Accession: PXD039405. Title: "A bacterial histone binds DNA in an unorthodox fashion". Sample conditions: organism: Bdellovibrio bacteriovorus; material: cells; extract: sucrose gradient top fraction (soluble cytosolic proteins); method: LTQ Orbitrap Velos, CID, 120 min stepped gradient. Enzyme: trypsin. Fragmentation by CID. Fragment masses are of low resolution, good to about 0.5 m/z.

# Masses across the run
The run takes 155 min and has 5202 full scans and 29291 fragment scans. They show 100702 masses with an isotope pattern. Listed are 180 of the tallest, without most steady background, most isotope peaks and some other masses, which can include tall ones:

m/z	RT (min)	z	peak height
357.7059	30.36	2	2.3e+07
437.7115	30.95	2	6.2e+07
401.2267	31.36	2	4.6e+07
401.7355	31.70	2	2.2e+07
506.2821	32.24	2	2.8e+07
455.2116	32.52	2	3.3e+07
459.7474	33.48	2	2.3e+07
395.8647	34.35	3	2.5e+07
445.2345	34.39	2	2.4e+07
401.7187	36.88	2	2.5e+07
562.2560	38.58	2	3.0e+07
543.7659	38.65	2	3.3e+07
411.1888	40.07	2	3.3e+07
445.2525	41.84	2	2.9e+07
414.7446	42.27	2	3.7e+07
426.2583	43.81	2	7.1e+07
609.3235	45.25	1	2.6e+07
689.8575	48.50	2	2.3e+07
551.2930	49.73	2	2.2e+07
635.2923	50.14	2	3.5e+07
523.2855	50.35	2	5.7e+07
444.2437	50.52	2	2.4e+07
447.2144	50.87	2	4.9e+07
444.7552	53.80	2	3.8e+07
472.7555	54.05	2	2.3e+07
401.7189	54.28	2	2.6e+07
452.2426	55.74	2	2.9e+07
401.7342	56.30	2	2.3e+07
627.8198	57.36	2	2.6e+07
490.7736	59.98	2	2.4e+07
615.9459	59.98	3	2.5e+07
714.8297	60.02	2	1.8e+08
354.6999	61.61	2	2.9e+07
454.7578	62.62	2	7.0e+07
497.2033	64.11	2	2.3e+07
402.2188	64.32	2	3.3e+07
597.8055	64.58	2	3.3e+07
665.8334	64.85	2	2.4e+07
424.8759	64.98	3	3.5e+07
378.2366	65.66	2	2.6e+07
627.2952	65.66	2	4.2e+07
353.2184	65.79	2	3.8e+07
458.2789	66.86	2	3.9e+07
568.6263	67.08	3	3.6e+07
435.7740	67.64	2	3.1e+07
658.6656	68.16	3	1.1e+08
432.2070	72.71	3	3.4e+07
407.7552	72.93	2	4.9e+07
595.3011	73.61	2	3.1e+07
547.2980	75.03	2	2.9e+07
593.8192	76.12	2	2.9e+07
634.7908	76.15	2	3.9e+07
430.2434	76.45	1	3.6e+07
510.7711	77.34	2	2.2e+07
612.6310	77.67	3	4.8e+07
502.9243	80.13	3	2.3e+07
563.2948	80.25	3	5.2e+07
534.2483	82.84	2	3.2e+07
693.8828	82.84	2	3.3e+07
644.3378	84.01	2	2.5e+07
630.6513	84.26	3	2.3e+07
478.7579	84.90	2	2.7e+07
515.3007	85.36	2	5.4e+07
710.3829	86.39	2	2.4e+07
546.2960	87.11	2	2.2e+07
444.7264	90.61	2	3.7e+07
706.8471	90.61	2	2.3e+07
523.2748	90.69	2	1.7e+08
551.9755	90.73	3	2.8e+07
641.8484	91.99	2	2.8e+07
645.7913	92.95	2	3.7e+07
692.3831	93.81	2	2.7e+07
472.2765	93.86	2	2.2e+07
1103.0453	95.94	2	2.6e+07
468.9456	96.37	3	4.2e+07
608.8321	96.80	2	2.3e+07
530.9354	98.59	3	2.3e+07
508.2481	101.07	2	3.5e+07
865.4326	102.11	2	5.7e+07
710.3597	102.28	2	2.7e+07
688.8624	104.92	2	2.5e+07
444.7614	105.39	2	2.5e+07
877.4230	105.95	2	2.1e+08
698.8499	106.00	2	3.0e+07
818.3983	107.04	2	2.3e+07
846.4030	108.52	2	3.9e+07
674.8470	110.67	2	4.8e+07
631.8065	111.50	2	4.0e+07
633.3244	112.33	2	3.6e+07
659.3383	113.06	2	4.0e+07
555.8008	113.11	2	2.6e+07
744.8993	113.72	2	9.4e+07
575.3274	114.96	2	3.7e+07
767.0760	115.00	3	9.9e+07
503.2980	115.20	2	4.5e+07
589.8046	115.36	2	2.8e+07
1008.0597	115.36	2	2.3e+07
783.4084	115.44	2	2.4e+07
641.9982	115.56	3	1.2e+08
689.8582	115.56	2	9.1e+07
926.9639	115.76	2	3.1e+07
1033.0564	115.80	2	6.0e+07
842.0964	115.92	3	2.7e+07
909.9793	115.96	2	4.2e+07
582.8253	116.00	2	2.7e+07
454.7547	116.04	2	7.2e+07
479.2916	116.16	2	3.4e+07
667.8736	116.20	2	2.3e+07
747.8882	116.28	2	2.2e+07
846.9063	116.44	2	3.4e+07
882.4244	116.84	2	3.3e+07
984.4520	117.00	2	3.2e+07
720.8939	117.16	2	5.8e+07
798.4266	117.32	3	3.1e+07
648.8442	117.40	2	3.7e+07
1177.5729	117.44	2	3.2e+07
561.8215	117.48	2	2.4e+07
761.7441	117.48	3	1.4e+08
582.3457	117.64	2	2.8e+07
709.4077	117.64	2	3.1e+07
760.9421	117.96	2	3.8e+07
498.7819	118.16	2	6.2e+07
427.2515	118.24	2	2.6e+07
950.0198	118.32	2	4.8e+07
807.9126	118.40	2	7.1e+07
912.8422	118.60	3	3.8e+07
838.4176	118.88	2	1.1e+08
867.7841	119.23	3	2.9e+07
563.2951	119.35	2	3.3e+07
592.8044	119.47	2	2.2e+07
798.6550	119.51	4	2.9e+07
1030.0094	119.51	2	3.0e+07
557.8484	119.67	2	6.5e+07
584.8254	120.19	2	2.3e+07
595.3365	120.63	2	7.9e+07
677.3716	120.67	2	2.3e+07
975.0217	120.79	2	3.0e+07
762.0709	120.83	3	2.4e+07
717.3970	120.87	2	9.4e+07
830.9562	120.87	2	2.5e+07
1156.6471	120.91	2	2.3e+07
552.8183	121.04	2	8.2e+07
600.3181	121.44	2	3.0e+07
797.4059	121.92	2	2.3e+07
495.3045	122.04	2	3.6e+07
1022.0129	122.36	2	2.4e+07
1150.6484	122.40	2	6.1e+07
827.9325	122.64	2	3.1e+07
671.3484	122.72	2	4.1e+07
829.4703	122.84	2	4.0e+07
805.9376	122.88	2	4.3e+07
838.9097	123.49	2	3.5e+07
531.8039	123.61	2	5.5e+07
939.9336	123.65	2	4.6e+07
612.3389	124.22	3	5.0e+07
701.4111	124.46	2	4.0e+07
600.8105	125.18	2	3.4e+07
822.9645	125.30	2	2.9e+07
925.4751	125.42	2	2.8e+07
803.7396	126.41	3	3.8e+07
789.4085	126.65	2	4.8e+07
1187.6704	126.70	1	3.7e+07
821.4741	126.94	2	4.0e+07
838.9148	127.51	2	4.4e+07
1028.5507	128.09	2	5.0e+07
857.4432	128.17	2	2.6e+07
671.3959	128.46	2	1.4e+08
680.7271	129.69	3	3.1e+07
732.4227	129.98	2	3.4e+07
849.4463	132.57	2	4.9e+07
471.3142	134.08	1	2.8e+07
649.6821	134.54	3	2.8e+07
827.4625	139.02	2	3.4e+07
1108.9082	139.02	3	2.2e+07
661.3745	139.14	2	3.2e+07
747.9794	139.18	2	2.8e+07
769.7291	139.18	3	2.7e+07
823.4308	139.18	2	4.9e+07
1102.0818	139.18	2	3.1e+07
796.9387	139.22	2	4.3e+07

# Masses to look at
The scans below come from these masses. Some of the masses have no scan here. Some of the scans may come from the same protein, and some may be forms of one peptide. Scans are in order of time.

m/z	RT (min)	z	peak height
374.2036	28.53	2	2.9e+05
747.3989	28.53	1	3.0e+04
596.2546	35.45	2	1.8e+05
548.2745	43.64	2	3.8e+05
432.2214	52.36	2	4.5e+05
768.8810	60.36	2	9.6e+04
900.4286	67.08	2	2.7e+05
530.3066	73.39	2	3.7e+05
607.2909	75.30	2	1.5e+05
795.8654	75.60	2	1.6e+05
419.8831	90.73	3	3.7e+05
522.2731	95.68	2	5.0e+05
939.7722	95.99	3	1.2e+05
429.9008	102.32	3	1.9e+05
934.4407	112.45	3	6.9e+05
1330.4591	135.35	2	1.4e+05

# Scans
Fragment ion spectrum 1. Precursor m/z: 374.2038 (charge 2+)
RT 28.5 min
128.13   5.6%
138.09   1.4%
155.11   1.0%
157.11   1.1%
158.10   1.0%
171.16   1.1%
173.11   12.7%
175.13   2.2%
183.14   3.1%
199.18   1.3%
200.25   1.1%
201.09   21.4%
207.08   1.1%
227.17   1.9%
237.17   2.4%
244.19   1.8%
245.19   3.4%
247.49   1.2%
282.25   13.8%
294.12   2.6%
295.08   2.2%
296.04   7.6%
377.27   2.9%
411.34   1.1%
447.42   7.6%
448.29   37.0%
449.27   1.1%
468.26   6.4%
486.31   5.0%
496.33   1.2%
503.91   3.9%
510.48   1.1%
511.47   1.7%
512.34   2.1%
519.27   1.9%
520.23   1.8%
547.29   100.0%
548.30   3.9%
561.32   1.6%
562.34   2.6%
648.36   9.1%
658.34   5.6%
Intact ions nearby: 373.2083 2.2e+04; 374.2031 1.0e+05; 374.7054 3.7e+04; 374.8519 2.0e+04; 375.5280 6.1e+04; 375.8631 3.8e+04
Proposed peptides:
* VTVADSR, probability 99%
Protein: Small ribosomal subunit protein bS16 (rpsP, P62227)
Fragment assignments: 173.11 is a2 | 175.13 is y1 | 183.14 is b2-H2O | 201.09 is b2 | 245.19 is y2-NH3 | 282.25 is b3-H2O | 377.27 is y3 | 448.29 is y4 | 449.27 is y4 isotope | 468.26 is b5-H2O | 486.31 is b5 | 547.29 is y5 | 548.30 is y5 isotope | 648.36 is y6

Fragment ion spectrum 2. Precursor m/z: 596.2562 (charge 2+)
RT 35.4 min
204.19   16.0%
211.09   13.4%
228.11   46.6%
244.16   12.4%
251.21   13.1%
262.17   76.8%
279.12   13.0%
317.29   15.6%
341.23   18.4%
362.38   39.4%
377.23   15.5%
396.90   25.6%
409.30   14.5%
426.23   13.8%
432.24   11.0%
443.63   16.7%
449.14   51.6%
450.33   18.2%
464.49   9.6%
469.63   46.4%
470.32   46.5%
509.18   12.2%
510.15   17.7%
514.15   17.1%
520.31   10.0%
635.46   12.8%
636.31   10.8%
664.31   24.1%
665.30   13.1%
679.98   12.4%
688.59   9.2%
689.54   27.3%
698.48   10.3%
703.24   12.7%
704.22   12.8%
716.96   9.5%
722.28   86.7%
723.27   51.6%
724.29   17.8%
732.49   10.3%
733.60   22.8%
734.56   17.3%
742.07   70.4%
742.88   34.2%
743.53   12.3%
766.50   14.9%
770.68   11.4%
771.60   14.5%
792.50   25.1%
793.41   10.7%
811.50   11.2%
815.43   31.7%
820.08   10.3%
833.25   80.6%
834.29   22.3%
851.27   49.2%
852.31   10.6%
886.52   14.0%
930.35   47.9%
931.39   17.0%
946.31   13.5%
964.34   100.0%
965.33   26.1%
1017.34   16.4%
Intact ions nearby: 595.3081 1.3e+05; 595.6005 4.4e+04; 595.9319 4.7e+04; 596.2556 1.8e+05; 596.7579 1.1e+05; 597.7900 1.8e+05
Proposed peptides: not identified

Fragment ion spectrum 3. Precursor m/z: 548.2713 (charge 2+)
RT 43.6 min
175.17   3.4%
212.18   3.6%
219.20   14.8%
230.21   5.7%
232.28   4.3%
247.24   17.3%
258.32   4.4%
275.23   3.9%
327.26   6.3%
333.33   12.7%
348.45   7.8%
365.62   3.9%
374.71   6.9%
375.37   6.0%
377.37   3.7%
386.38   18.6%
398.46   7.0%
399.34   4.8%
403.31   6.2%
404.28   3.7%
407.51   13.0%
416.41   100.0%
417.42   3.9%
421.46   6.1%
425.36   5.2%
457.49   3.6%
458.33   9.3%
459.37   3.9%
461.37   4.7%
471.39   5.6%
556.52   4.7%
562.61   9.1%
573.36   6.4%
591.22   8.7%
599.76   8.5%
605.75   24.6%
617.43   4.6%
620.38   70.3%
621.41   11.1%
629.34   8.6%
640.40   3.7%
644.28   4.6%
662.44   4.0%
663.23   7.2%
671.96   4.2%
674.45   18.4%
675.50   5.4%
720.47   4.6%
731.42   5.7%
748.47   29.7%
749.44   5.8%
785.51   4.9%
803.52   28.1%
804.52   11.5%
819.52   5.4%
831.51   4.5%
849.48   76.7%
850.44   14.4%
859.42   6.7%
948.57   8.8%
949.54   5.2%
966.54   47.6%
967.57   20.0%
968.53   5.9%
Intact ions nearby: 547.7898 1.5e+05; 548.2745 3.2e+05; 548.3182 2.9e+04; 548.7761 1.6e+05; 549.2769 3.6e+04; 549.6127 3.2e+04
Proposed peptides:
* VFTQDATTGR, probability 90%
Protein: Probable acyl-CoA carboxylase alpha chain protein (Bd3577, Q6MHG8)
Fragment assignments: 175.17 is y1 | 219.20 is a2 | 232.28 is y2 | 247.24 is b2 | 333.33 is y3 | 416.41 is y8-H2O²⁺ or y4-H2O | 425.36 is y8²⁺ | 458.33 is b4-H2O | 573.36 is b5-H2O | 591.22 is b5 | 620.38 is y6 | 621.41 is y6 isotope | 662.44 is b6 | 731.42 is y7-NH3 | 748.47 is y7 | 749.44 is y7 isotope | 831.51 is y8-H2O | 849.48 is y8 | 850.44 is y8 isotope

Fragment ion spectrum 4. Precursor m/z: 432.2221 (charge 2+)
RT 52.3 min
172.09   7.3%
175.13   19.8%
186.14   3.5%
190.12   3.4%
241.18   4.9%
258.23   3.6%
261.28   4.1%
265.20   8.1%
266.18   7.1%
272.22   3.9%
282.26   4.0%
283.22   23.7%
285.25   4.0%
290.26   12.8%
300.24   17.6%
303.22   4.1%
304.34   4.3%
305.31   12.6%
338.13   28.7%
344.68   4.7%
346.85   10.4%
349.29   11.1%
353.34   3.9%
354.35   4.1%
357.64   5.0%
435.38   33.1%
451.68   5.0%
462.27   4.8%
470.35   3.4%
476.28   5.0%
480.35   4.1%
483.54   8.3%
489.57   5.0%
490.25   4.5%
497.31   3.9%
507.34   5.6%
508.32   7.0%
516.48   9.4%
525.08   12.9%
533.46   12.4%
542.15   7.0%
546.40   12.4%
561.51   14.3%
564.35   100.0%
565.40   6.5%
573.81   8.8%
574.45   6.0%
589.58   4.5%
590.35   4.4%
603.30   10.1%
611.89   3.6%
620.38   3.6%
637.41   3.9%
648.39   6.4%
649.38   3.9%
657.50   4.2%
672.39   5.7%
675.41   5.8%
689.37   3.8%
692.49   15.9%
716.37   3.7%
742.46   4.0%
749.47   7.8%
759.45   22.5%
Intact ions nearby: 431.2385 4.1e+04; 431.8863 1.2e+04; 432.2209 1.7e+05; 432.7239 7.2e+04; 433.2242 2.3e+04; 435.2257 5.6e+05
Proposed peptides:
* NGQELFR, probability 90%
Protein: Ppx/GppA phosphatase N-terminal domain-containing protein (Bd0061, Q6MRL6)
Fragment assignments: 172.09 is b2 | 175.13 is y1 | 272.22 is a3 | 282.26 is b3-H2O | 300.24 is b3 | 305.31 is y2-NH3 | 346.85 is y5²⁺ | 435.38 is y3 | 546.40 is y4-H2O | 564.35 is y4 | 565.40 is y4 isotope | 672.39 is b6-NH3 | 675.41 is y5-NH3 | 689.37 is b6 | 692.49 is y5 | 749.47 is y6

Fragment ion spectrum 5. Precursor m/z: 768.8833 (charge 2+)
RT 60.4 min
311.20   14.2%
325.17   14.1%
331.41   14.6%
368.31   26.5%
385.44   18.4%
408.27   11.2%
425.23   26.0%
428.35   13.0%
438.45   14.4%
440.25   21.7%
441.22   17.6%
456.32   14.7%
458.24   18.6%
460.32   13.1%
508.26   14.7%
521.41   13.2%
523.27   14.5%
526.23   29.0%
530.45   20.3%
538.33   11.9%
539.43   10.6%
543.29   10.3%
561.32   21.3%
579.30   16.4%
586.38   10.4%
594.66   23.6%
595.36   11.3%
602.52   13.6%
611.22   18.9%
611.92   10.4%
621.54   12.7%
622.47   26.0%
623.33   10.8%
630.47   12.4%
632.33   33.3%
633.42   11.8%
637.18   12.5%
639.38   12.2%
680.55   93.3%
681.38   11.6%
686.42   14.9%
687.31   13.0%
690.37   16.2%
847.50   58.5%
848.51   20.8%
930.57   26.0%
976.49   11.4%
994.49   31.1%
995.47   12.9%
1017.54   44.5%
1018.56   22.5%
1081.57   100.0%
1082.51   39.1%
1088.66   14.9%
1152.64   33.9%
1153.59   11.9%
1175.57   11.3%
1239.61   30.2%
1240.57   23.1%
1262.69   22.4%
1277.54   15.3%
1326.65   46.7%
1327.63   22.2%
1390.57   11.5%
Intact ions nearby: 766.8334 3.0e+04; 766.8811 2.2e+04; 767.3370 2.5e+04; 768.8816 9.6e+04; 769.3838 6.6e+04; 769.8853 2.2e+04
Proposed peptides:
* LPSSASM[+15.9949]TNATEAIK, probability 99%
Protein: Adventurous gliding motility protein S (aglS, Q6MMZ0)
Fragment assignments: 331.41 is y3 | 428.35 is a5 | 456.32 is b5 | 460.32 is y4 | 543.29 is b6 | 561.32 is y5 | 632.33 is y6 | 633.42 is y6 isotope | 690.37 is b7 | 847.50 is y8 | 848.51 is y8 isotope | 976.49 is b10 | 994.49 is y9 | 995.47 is y9 isotope | 1081.57 is y10 | 1082.51 is y10 isotope | 1152.64 is y11 | 1153.59 is y11 isotope | 1239.61 is y12 | 1240.57 is y12 isotope | 1277.54 is b13 | 1326.65 is y13 | 1327.63 is y13 isotope | 1390.57 is b14

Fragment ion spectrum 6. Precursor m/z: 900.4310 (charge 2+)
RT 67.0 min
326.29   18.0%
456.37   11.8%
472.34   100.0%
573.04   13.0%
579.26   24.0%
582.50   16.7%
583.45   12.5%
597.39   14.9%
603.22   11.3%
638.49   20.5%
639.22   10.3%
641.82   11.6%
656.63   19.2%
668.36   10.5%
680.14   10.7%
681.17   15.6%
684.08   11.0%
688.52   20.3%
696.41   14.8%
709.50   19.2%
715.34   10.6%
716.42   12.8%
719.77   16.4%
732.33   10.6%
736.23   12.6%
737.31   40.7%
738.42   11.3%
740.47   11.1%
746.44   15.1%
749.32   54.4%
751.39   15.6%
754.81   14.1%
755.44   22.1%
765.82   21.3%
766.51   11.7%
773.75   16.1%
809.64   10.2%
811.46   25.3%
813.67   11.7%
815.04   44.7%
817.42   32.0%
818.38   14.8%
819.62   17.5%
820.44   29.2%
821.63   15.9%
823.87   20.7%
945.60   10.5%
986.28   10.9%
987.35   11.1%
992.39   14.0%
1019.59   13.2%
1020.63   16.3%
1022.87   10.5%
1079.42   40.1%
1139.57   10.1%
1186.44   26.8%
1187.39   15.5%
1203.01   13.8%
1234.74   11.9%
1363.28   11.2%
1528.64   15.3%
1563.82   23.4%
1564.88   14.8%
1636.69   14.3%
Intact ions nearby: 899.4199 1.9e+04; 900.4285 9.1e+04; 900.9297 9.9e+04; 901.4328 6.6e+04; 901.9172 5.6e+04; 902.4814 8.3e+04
Proposed peptides: no reliable match

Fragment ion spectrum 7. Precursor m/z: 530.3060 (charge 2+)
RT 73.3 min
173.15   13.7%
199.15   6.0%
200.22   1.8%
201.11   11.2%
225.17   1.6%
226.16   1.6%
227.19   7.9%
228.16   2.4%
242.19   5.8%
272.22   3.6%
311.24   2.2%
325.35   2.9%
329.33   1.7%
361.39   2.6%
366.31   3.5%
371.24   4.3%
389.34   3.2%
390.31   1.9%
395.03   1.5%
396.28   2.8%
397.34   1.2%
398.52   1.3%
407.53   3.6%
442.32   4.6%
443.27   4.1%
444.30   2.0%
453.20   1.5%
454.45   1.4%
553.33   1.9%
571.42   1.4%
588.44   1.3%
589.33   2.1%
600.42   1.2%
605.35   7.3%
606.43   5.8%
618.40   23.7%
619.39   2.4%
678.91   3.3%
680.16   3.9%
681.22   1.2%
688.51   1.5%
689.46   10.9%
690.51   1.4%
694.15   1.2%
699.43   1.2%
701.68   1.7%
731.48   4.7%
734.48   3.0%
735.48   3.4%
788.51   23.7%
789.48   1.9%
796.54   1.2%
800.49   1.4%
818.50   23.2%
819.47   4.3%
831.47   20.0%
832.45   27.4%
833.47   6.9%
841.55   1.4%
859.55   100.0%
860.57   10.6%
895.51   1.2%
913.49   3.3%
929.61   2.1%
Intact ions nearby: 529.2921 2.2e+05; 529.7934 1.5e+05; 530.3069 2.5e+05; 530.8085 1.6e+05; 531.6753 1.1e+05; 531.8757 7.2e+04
Proposed peptides:
* TVAGLEQTLK, probability 99%
Protein: Tryptophan 2,3-dioxygenase (kynA, Q6MM37)
Fragment assignments: 173.15 is a2 | 201.11 is b2 | 242.19 is y2-H2O | 272.22 is b3 | 311.24 is b4-H2O | 361.39 is y3 | 366.31 is y6²⁺ | 442.32 is b5 | 618.40 is y5 | 619.39 is y5 isotope | 731.48 is y6 | 788.51 is y7 | 789.48 is y7 isotope | 859.55 is y8 | 860.57 is y8 isotope | 913.49 is b9

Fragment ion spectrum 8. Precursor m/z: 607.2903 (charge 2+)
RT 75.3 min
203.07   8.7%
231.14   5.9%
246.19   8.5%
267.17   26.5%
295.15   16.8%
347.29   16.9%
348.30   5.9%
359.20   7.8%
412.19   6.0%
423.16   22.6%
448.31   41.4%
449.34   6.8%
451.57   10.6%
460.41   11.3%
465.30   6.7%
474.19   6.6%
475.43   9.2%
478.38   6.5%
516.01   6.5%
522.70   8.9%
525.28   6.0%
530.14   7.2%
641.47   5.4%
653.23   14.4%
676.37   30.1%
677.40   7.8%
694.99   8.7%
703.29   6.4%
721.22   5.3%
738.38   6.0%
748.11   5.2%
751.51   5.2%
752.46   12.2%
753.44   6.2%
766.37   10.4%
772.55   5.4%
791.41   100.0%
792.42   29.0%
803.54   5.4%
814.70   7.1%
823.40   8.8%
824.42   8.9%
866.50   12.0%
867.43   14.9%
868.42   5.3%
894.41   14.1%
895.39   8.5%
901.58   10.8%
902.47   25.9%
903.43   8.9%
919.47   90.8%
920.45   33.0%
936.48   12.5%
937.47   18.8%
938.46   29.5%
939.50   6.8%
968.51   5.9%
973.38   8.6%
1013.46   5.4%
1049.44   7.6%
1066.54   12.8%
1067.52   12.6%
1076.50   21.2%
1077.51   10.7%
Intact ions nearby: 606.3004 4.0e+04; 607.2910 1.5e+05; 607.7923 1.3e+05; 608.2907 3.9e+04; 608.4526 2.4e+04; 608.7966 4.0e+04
Proposed peptides:
* M[+15.9949]FQDDITTVK, probability 99%
Protein: Tryptophan 2,3-dioxygenase (kynA, Q6MM37)
Fragment assignments: 246.19 is y2 | 267.17 is a2 | 295.15 is b2 | 347.29 is y3 | 423.16 is b3 | 448.31 is y4 | 449.34 is y4 isotope | 460.41 is y8²⁺ | 653.23 is b5 | 676.37 is y6 | 677.40 is y6 isotope | 738.38 is a6 | 766.37 is b6 | 791.41 is y7 | 792.42 is y7 isotope | 867.43 is b7 | 868.42 is b7 isotope | 902.47 is y8-NH3 | 903.43 is y8-NH3 isotope | 919.47 is y8 | 920.45 is y8 isotope | 968.51 is b8 | 1066.54 is y9 | 1067.52 is b9

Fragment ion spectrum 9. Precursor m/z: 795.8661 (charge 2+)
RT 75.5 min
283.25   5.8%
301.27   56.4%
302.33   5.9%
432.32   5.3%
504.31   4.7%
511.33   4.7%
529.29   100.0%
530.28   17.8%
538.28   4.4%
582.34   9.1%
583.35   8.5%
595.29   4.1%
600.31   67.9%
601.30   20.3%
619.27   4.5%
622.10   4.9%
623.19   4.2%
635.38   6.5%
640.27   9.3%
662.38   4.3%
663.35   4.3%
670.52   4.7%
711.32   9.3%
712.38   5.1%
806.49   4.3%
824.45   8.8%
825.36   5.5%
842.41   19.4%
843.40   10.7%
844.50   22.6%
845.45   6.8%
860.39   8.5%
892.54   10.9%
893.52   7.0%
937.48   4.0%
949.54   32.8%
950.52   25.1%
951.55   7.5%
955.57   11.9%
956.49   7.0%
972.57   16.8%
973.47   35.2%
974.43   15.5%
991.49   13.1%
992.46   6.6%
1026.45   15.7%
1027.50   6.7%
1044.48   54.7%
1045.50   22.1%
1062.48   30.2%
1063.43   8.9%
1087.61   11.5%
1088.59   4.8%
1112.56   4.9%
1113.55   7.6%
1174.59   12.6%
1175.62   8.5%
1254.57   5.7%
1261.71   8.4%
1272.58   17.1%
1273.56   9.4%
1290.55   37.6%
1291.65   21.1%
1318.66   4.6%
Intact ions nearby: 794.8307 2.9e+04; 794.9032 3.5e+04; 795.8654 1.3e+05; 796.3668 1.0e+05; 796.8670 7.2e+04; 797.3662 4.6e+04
Proposed peptides:
* GGTGGSSDQIMAPMPGK, probability 75%
* GGASGSSDQIMAPMPGK, probability 25%
Different peptides fit this precursor.
Protein: Probable acyl-CoA carboxylase alpha chain protein (Bd3577, Q6MHG8), if the peptide is right
Fragment assignments (best match): 283.25 is y3-H2O | 301.27 is y3 | 432.32 is y4 | 504.31 is b7 | 511.33 is y5-H2O | 529.29 is y5 | 530.28 is y5 isotope | 582.34 is y6-H2O | 600.31 is y6 | 619.27 is b8 | 842.41 is b10-H2O | 844.50 is y8 | 845.45 is y8 isotope | 860.39 is b10 | 955.57 is y9-NH3 | 956.49 is y9-NH3 isotope | 972.57 is y9 | 973.47 is b11-H2O | 991.49 is b11 | 992.46 is b11 isotope | 1044.48 is b12-H2O | 1062.48 is b12 | 1063.43 is b12 isotope | 1087.61 is y10 | 1088.59 is y10 isotope | 1174.59 is y11 | 1175.62 is y11 isotope | 1261.71 is y12 | 1272.58 is b14-H2O | 1290.55 is b14 | 1291.65 is b14 isotope | 1318.66 is y13

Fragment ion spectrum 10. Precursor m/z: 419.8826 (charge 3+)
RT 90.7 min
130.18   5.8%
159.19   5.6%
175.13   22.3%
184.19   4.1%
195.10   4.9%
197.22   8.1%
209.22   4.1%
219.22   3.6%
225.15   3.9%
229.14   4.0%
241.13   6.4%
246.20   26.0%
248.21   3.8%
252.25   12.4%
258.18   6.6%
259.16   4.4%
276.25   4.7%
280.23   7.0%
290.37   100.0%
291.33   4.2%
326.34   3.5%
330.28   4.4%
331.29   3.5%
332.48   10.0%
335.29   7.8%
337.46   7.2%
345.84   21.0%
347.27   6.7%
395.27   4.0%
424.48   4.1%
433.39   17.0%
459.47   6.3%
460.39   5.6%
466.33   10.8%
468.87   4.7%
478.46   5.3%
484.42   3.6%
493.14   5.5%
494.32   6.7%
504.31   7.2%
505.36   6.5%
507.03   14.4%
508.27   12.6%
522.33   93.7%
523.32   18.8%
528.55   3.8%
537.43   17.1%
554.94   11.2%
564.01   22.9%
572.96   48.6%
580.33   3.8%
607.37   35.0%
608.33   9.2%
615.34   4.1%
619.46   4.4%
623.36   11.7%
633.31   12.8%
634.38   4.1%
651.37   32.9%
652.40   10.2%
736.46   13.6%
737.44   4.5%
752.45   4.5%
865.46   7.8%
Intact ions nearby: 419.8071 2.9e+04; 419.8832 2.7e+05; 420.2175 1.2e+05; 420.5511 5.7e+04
Proposed peptides:
* LAHWVEEFAR, probability 99%
Protein: Ppx/GppA phosphatase N-terminal domain-containing protein (Bd0061, Q6MRL6)
Fragment assignments: 159.19 is imm. W | 175.13 is y1 | 197.22 is y3²⁺ | 229.14 is y2-NH3 | 246.20 is y2 | 326.34 is y5²⁺ | 433.39 is b7²⁺ | 468.87 is y7²⁺ | 504.31 is y4-H2O | 507.03 is b8²⁺ | 522.33 is y4 | 523.32 is y4 isotope | 537.43 is y8²⁺ | 564.01 is y9-H2O²⁺ | 572.96 is y9²⁺ | 607.37 is b5 | 608.33 is b5 isotope | 633.31 is y5-H2O | 634.38 is y5-H2O isotope | 651.37 is y5 | 652.40 is y5 isotope | 736.46 is b6 | 737.44 is b6 isotope | 865.46 is b7

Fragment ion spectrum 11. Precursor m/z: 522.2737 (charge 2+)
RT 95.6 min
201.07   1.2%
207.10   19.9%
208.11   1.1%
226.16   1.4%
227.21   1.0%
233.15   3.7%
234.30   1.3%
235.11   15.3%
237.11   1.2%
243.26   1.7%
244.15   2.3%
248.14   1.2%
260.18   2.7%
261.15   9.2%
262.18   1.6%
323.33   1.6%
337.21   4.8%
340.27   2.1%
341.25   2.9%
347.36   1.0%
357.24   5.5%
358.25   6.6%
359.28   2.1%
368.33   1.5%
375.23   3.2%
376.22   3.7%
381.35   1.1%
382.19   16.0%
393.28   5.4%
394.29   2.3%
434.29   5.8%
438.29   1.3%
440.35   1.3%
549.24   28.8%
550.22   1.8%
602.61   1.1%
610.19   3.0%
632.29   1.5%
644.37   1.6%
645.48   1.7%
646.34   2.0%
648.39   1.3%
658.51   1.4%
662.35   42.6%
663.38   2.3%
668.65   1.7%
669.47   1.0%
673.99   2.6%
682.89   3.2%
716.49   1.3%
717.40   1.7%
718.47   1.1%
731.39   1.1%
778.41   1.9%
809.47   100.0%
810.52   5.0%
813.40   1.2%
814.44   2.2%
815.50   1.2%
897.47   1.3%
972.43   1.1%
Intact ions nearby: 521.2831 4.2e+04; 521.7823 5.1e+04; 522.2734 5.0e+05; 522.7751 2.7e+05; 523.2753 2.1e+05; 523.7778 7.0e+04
Proposed peptides:
* AYFLDSVTK, probability 99%
Protein: Chemotaxis protein (cheW, Q6MQA0)
Fragment assignments: 207.10 is a2 | 235.11 is b2 | 382.19 is b3 | 434.29 is y4 | 549.24 is y5 | 550.22 is y5 isotope | 610.19 is b5 | 662.35 is y6 | 663.38 is y6 isotope | 809.47 is y7 | 810.52 is y7 isotope

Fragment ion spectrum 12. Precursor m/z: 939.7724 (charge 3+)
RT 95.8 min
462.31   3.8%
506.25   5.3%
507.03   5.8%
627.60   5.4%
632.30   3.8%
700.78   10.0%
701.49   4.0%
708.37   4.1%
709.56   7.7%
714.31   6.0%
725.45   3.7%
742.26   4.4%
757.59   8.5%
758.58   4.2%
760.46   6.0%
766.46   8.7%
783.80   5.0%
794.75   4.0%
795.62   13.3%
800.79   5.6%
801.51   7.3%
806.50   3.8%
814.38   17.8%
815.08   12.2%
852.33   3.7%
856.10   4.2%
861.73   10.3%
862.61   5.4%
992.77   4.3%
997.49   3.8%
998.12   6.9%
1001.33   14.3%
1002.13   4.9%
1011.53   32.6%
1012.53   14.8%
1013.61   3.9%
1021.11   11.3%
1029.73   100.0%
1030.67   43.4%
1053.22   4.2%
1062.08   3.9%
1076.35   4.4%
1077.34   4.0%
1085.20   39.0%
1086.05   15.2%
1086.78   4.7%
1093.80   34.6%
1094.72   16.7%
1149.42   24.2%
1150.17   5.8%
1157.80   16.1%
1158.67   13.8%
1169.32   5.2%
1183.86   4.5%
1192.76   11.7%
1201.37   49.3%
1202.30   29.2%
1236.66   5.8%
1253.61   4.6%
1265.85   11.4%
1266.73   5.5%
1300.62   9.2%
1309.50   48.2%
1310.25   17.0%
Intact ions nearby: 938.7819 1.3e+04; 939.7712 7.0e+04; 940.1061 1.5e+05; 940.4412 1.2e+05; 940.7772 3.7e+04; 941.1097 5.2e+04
Proposed peptides:
* SLSESQQGEMLNIM[+15.9949]NQPSLHDSVEK, probability 98%
Protein: Tryptophan 2,3-dioxygenase (kynA, Q6MM37)
Fragment assignments: 462.31 is y4 | 632.30 is b6 | 709.56 is b13²⁺ | 714.31 is y6 | 742.26 is b7-H2O | 757.59 is y13²⁺ | 760.46 is b7 | 814.38 is y14²⁺ | 1001.33 is y17²⁺ | 1011.53 is y9 | 1012.53 is y9 isotope | 1029.73 is y18²⁺ | 1093.80 is y19²⁺ | 1157.80 is y20²⁺ | 1201.37 is y21²⁺ | 1236.66 is y11-NH3 | 1253.61 is y11 | 1265.85 is y22²⁺ | 1309.50 is y23²⁺

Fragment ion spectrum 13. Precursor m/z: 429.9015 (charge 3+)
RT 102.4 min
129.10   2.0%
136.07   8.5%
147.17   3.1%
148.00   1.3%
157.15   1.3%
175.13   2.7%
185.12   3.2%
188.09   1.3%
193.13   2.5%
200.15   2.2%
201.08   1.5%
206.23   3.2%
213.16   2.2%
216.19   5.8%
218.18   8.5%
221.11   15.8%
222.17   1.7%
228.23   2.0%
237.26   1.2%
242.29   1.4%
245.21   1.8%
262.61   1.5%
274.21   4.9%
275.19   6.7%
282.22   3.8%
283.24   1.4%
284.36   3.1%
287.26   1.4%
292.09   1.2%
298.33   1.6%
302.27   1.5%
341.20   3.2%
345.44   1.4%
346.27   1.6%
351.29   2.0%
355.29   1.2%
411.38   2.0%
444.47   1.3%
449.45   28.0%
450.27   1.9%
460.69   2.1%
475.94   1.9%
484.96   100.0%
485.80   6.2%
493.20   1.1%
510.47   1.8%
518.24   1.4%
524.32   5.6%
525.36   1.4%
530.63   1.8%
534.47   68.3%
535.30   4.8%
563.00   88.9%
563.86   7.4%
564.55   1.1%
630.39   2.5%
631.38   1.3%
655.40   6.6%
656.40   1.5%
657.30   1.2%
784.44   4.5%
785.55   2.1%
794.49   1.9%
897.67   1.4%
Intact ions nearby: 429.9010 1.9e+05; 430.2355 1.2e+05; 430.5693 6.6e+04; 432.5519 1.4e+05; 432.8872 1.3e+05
Proposed peptides:
* YGVALEMLHVR, probability 99%
Protein: Ppx/GppA phosphatase N-terminal domain-containing protein (Bd0061, Q6MRL6)
Fragment assignments: 136.07 is imm. Y | 175.13 is y1 | 193.13 is a2 | 206.23 is y3²⁺ | 221.11 is b2 | 274.21 is y2 | 411.38 is y3 | 449.45 is y7²⁺ | 484.96 is y8²⁺ | 524.32 is y4 | 525.36 is y4 isotope | 534.47 is y9²⁺ | 563.00 is y10²⁺ | 655.40 is y5 | 656.40 is y5 isotope | 784.44 is y6 | 785.55 is y6 isotope

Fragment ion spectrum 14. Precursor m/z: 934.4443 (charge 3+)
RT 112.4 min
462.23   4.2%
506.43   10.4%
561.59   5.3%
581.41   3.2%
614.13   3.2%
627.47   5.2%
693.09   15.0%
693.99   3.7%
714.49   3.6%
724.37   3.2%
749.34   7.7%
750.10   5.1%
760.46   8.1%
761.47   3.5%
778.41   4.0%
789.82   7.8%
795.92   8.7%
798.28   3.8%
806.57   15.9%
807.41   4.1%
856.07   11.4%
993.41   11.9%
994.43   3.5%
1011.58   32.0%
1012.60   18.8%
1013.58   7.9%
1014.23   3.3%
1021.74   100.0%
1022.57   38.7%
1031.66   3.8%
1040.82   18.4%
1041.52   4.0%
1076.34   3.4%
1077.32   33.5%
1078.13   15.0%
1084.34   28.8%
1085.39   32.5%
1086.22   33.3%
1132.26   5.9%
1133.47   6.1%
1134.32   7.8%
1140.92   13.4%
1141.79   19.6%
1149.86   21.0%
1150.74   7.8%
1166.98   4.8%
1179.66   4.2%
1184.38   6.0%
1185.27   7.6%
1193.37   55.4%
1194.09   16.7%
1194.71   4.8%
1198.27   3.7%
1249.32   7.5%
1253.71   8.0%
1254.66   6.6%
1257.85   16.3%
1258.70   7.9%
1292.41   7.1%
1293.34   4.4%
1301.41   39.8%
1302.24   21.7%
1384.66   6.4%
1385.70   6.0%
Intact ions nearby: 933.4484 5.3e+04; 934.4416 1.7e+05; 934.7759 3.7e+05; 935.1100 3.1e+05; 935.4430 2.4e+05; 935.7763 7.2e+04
Against scan 12, this peptide measures about 15.98 Da lighter. Recurring here: scan 12's b7, y4, y6, y9 and y11. Moved by the same mass, divided by the ion's charge: scan 12's y13²⁺ to 749.34, y14²⁺ to 806.57, y18²⁺ to 1021.74, y19²⁺ to 1085.39, y20²⁺ to 1149.86.
Proposed peptides:
* SLSESQQGEMLNIMNQPSLHDSVEK, probability 99%
Protein: Tryptophan 2,3-dioxygenase (kynA, Q6MM37)
Fragment assignments: 462.23 is y4 | 506.43 is y9²⁺ | 627.47 is y11²⁺ | 693.09 is y12²⁺ | 714.49 is y6 | 749.34 is y13²⁺ | 760.46 is b7 | 761.47 is b7 isotope | 795.92 is y21³⁺ | 806.57 is y14²⁺ | 993.41 is y17²⁺ or y9-H2O | 1011.58 is y9 | 1012.60 is y9 isotope | 1021.74 is y18²⁺ | 1077.32 is b10 | 1078.13 is b10 isotope | 1085.39 is y19²⁺ | 1140.92 is y20-H2O²⁺ or y20-NH3²⁺ | 1149.86 is y20²⁺ | 1193.37 is y21²⁺ | 1253.71 is y11 | 1254.66 is y11 isotope | 1257.85 is y22²⁺ | 1301.41 is y23²⁺ | 1384.66 is y12 | 1385.70 is y12 isotope

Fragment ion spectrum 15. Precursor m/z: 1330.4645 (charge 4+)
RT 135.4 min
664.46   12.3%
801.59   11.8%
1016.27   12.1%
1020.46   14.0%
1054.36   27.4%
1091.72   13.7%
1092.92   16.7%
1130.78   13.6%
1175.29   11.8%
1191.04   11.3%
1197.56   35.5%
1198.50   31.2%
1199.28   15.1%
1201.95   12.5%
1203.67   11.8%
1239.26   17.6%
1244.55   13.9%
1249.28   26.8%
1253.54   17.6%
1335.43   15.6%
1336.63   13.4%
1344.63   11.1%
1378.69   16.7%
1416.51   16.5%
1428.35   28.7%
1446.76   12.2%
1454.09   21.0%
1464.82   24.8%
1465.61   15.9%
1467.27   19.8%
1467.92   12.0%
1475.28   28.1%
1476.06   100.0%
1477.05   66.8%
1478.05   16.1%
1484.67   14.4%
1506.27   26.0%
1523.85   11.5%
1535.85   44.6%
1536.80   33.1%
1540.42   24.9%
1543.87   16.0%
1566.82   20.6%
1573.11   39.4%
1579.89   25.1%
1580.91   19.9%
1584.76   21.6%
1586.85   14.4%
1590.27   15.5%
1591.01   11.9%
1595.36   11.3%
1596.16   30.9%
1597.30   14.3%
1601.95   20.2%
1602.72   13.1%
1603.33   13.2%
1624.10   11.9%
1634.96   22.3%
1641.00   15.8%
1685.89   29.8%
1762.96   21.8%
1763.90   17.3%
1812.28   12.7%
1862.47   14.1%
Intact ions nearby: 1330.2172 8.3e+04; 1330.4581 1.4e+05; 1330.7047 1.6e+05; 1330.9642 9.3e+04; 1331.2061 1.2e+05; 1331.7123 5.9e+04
Proposed peptides: not identified

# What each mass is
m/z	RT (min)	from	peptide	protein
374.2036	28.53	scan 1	VTVADSR	rpsP
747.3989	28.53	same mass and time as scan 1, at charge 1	VTVADSR	rpsP
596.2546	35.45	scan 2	not assigned	-
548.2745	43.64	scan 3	VFTQDATTGR	Probable acyl-CoA carboxylase alpha chain protein (Q6MHG8)
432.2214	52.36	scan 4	NGQELFR	Ppx/GppA phosphatase N-terminal domain-containing protein (Q6MRL6)
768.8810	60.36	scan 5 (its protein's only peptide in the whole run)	LPSSASM[+15.9949]TNATEAIK	aglS (rests on one peptide)
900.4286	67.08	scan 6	not assigned	-
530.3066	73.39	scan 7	TVAGLEQTLK	kynA
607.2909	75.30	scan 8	M[+15.9949]FQDDITTVK	kynA
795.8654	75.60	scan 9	GGTGGSSDQIMAPMPGK (uncertain)	Probable acyl-CoA carboxylase alpha chain protein (Q6MHG8), if the peptide is right
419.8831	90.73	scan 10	LAHWVEEFAR	Ppx/GppA phosphatase N-terminal domain-containing protein (Q6MRL6)
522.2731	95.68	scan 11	AYFLDSVTK	cheW
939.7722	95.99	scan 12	SLSESQQGEMLNIM[+15.9949]NQPSLHDSVEK	kynA
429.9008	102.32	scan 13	YGVALEMLHVR	Ppx/GppA phosphatase N-terminal domain-containing protein (Q6MRL6)
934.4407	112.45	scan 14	SLSESQQGEMLNIMNQPSLHDSVEK	kynA
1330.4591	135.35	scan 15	not assigned	-

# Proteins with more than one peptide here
- Scans 4, 10 and 13: 3 peptides of Ppx/GppA phosphatase N-terminal domain-containing protein (Bd0061, Q6MRL6). These scans cover residues 89-95, 238-247 and 294-304 of its 304 residues.
- Scans 7, 8, 12 and 14: 3 peptides of Tryptophan 2,3-dioxygenase (kynA, Q6MM37). These scans cover residues 148-172, 198-207 and 220-229 of its 359 residues.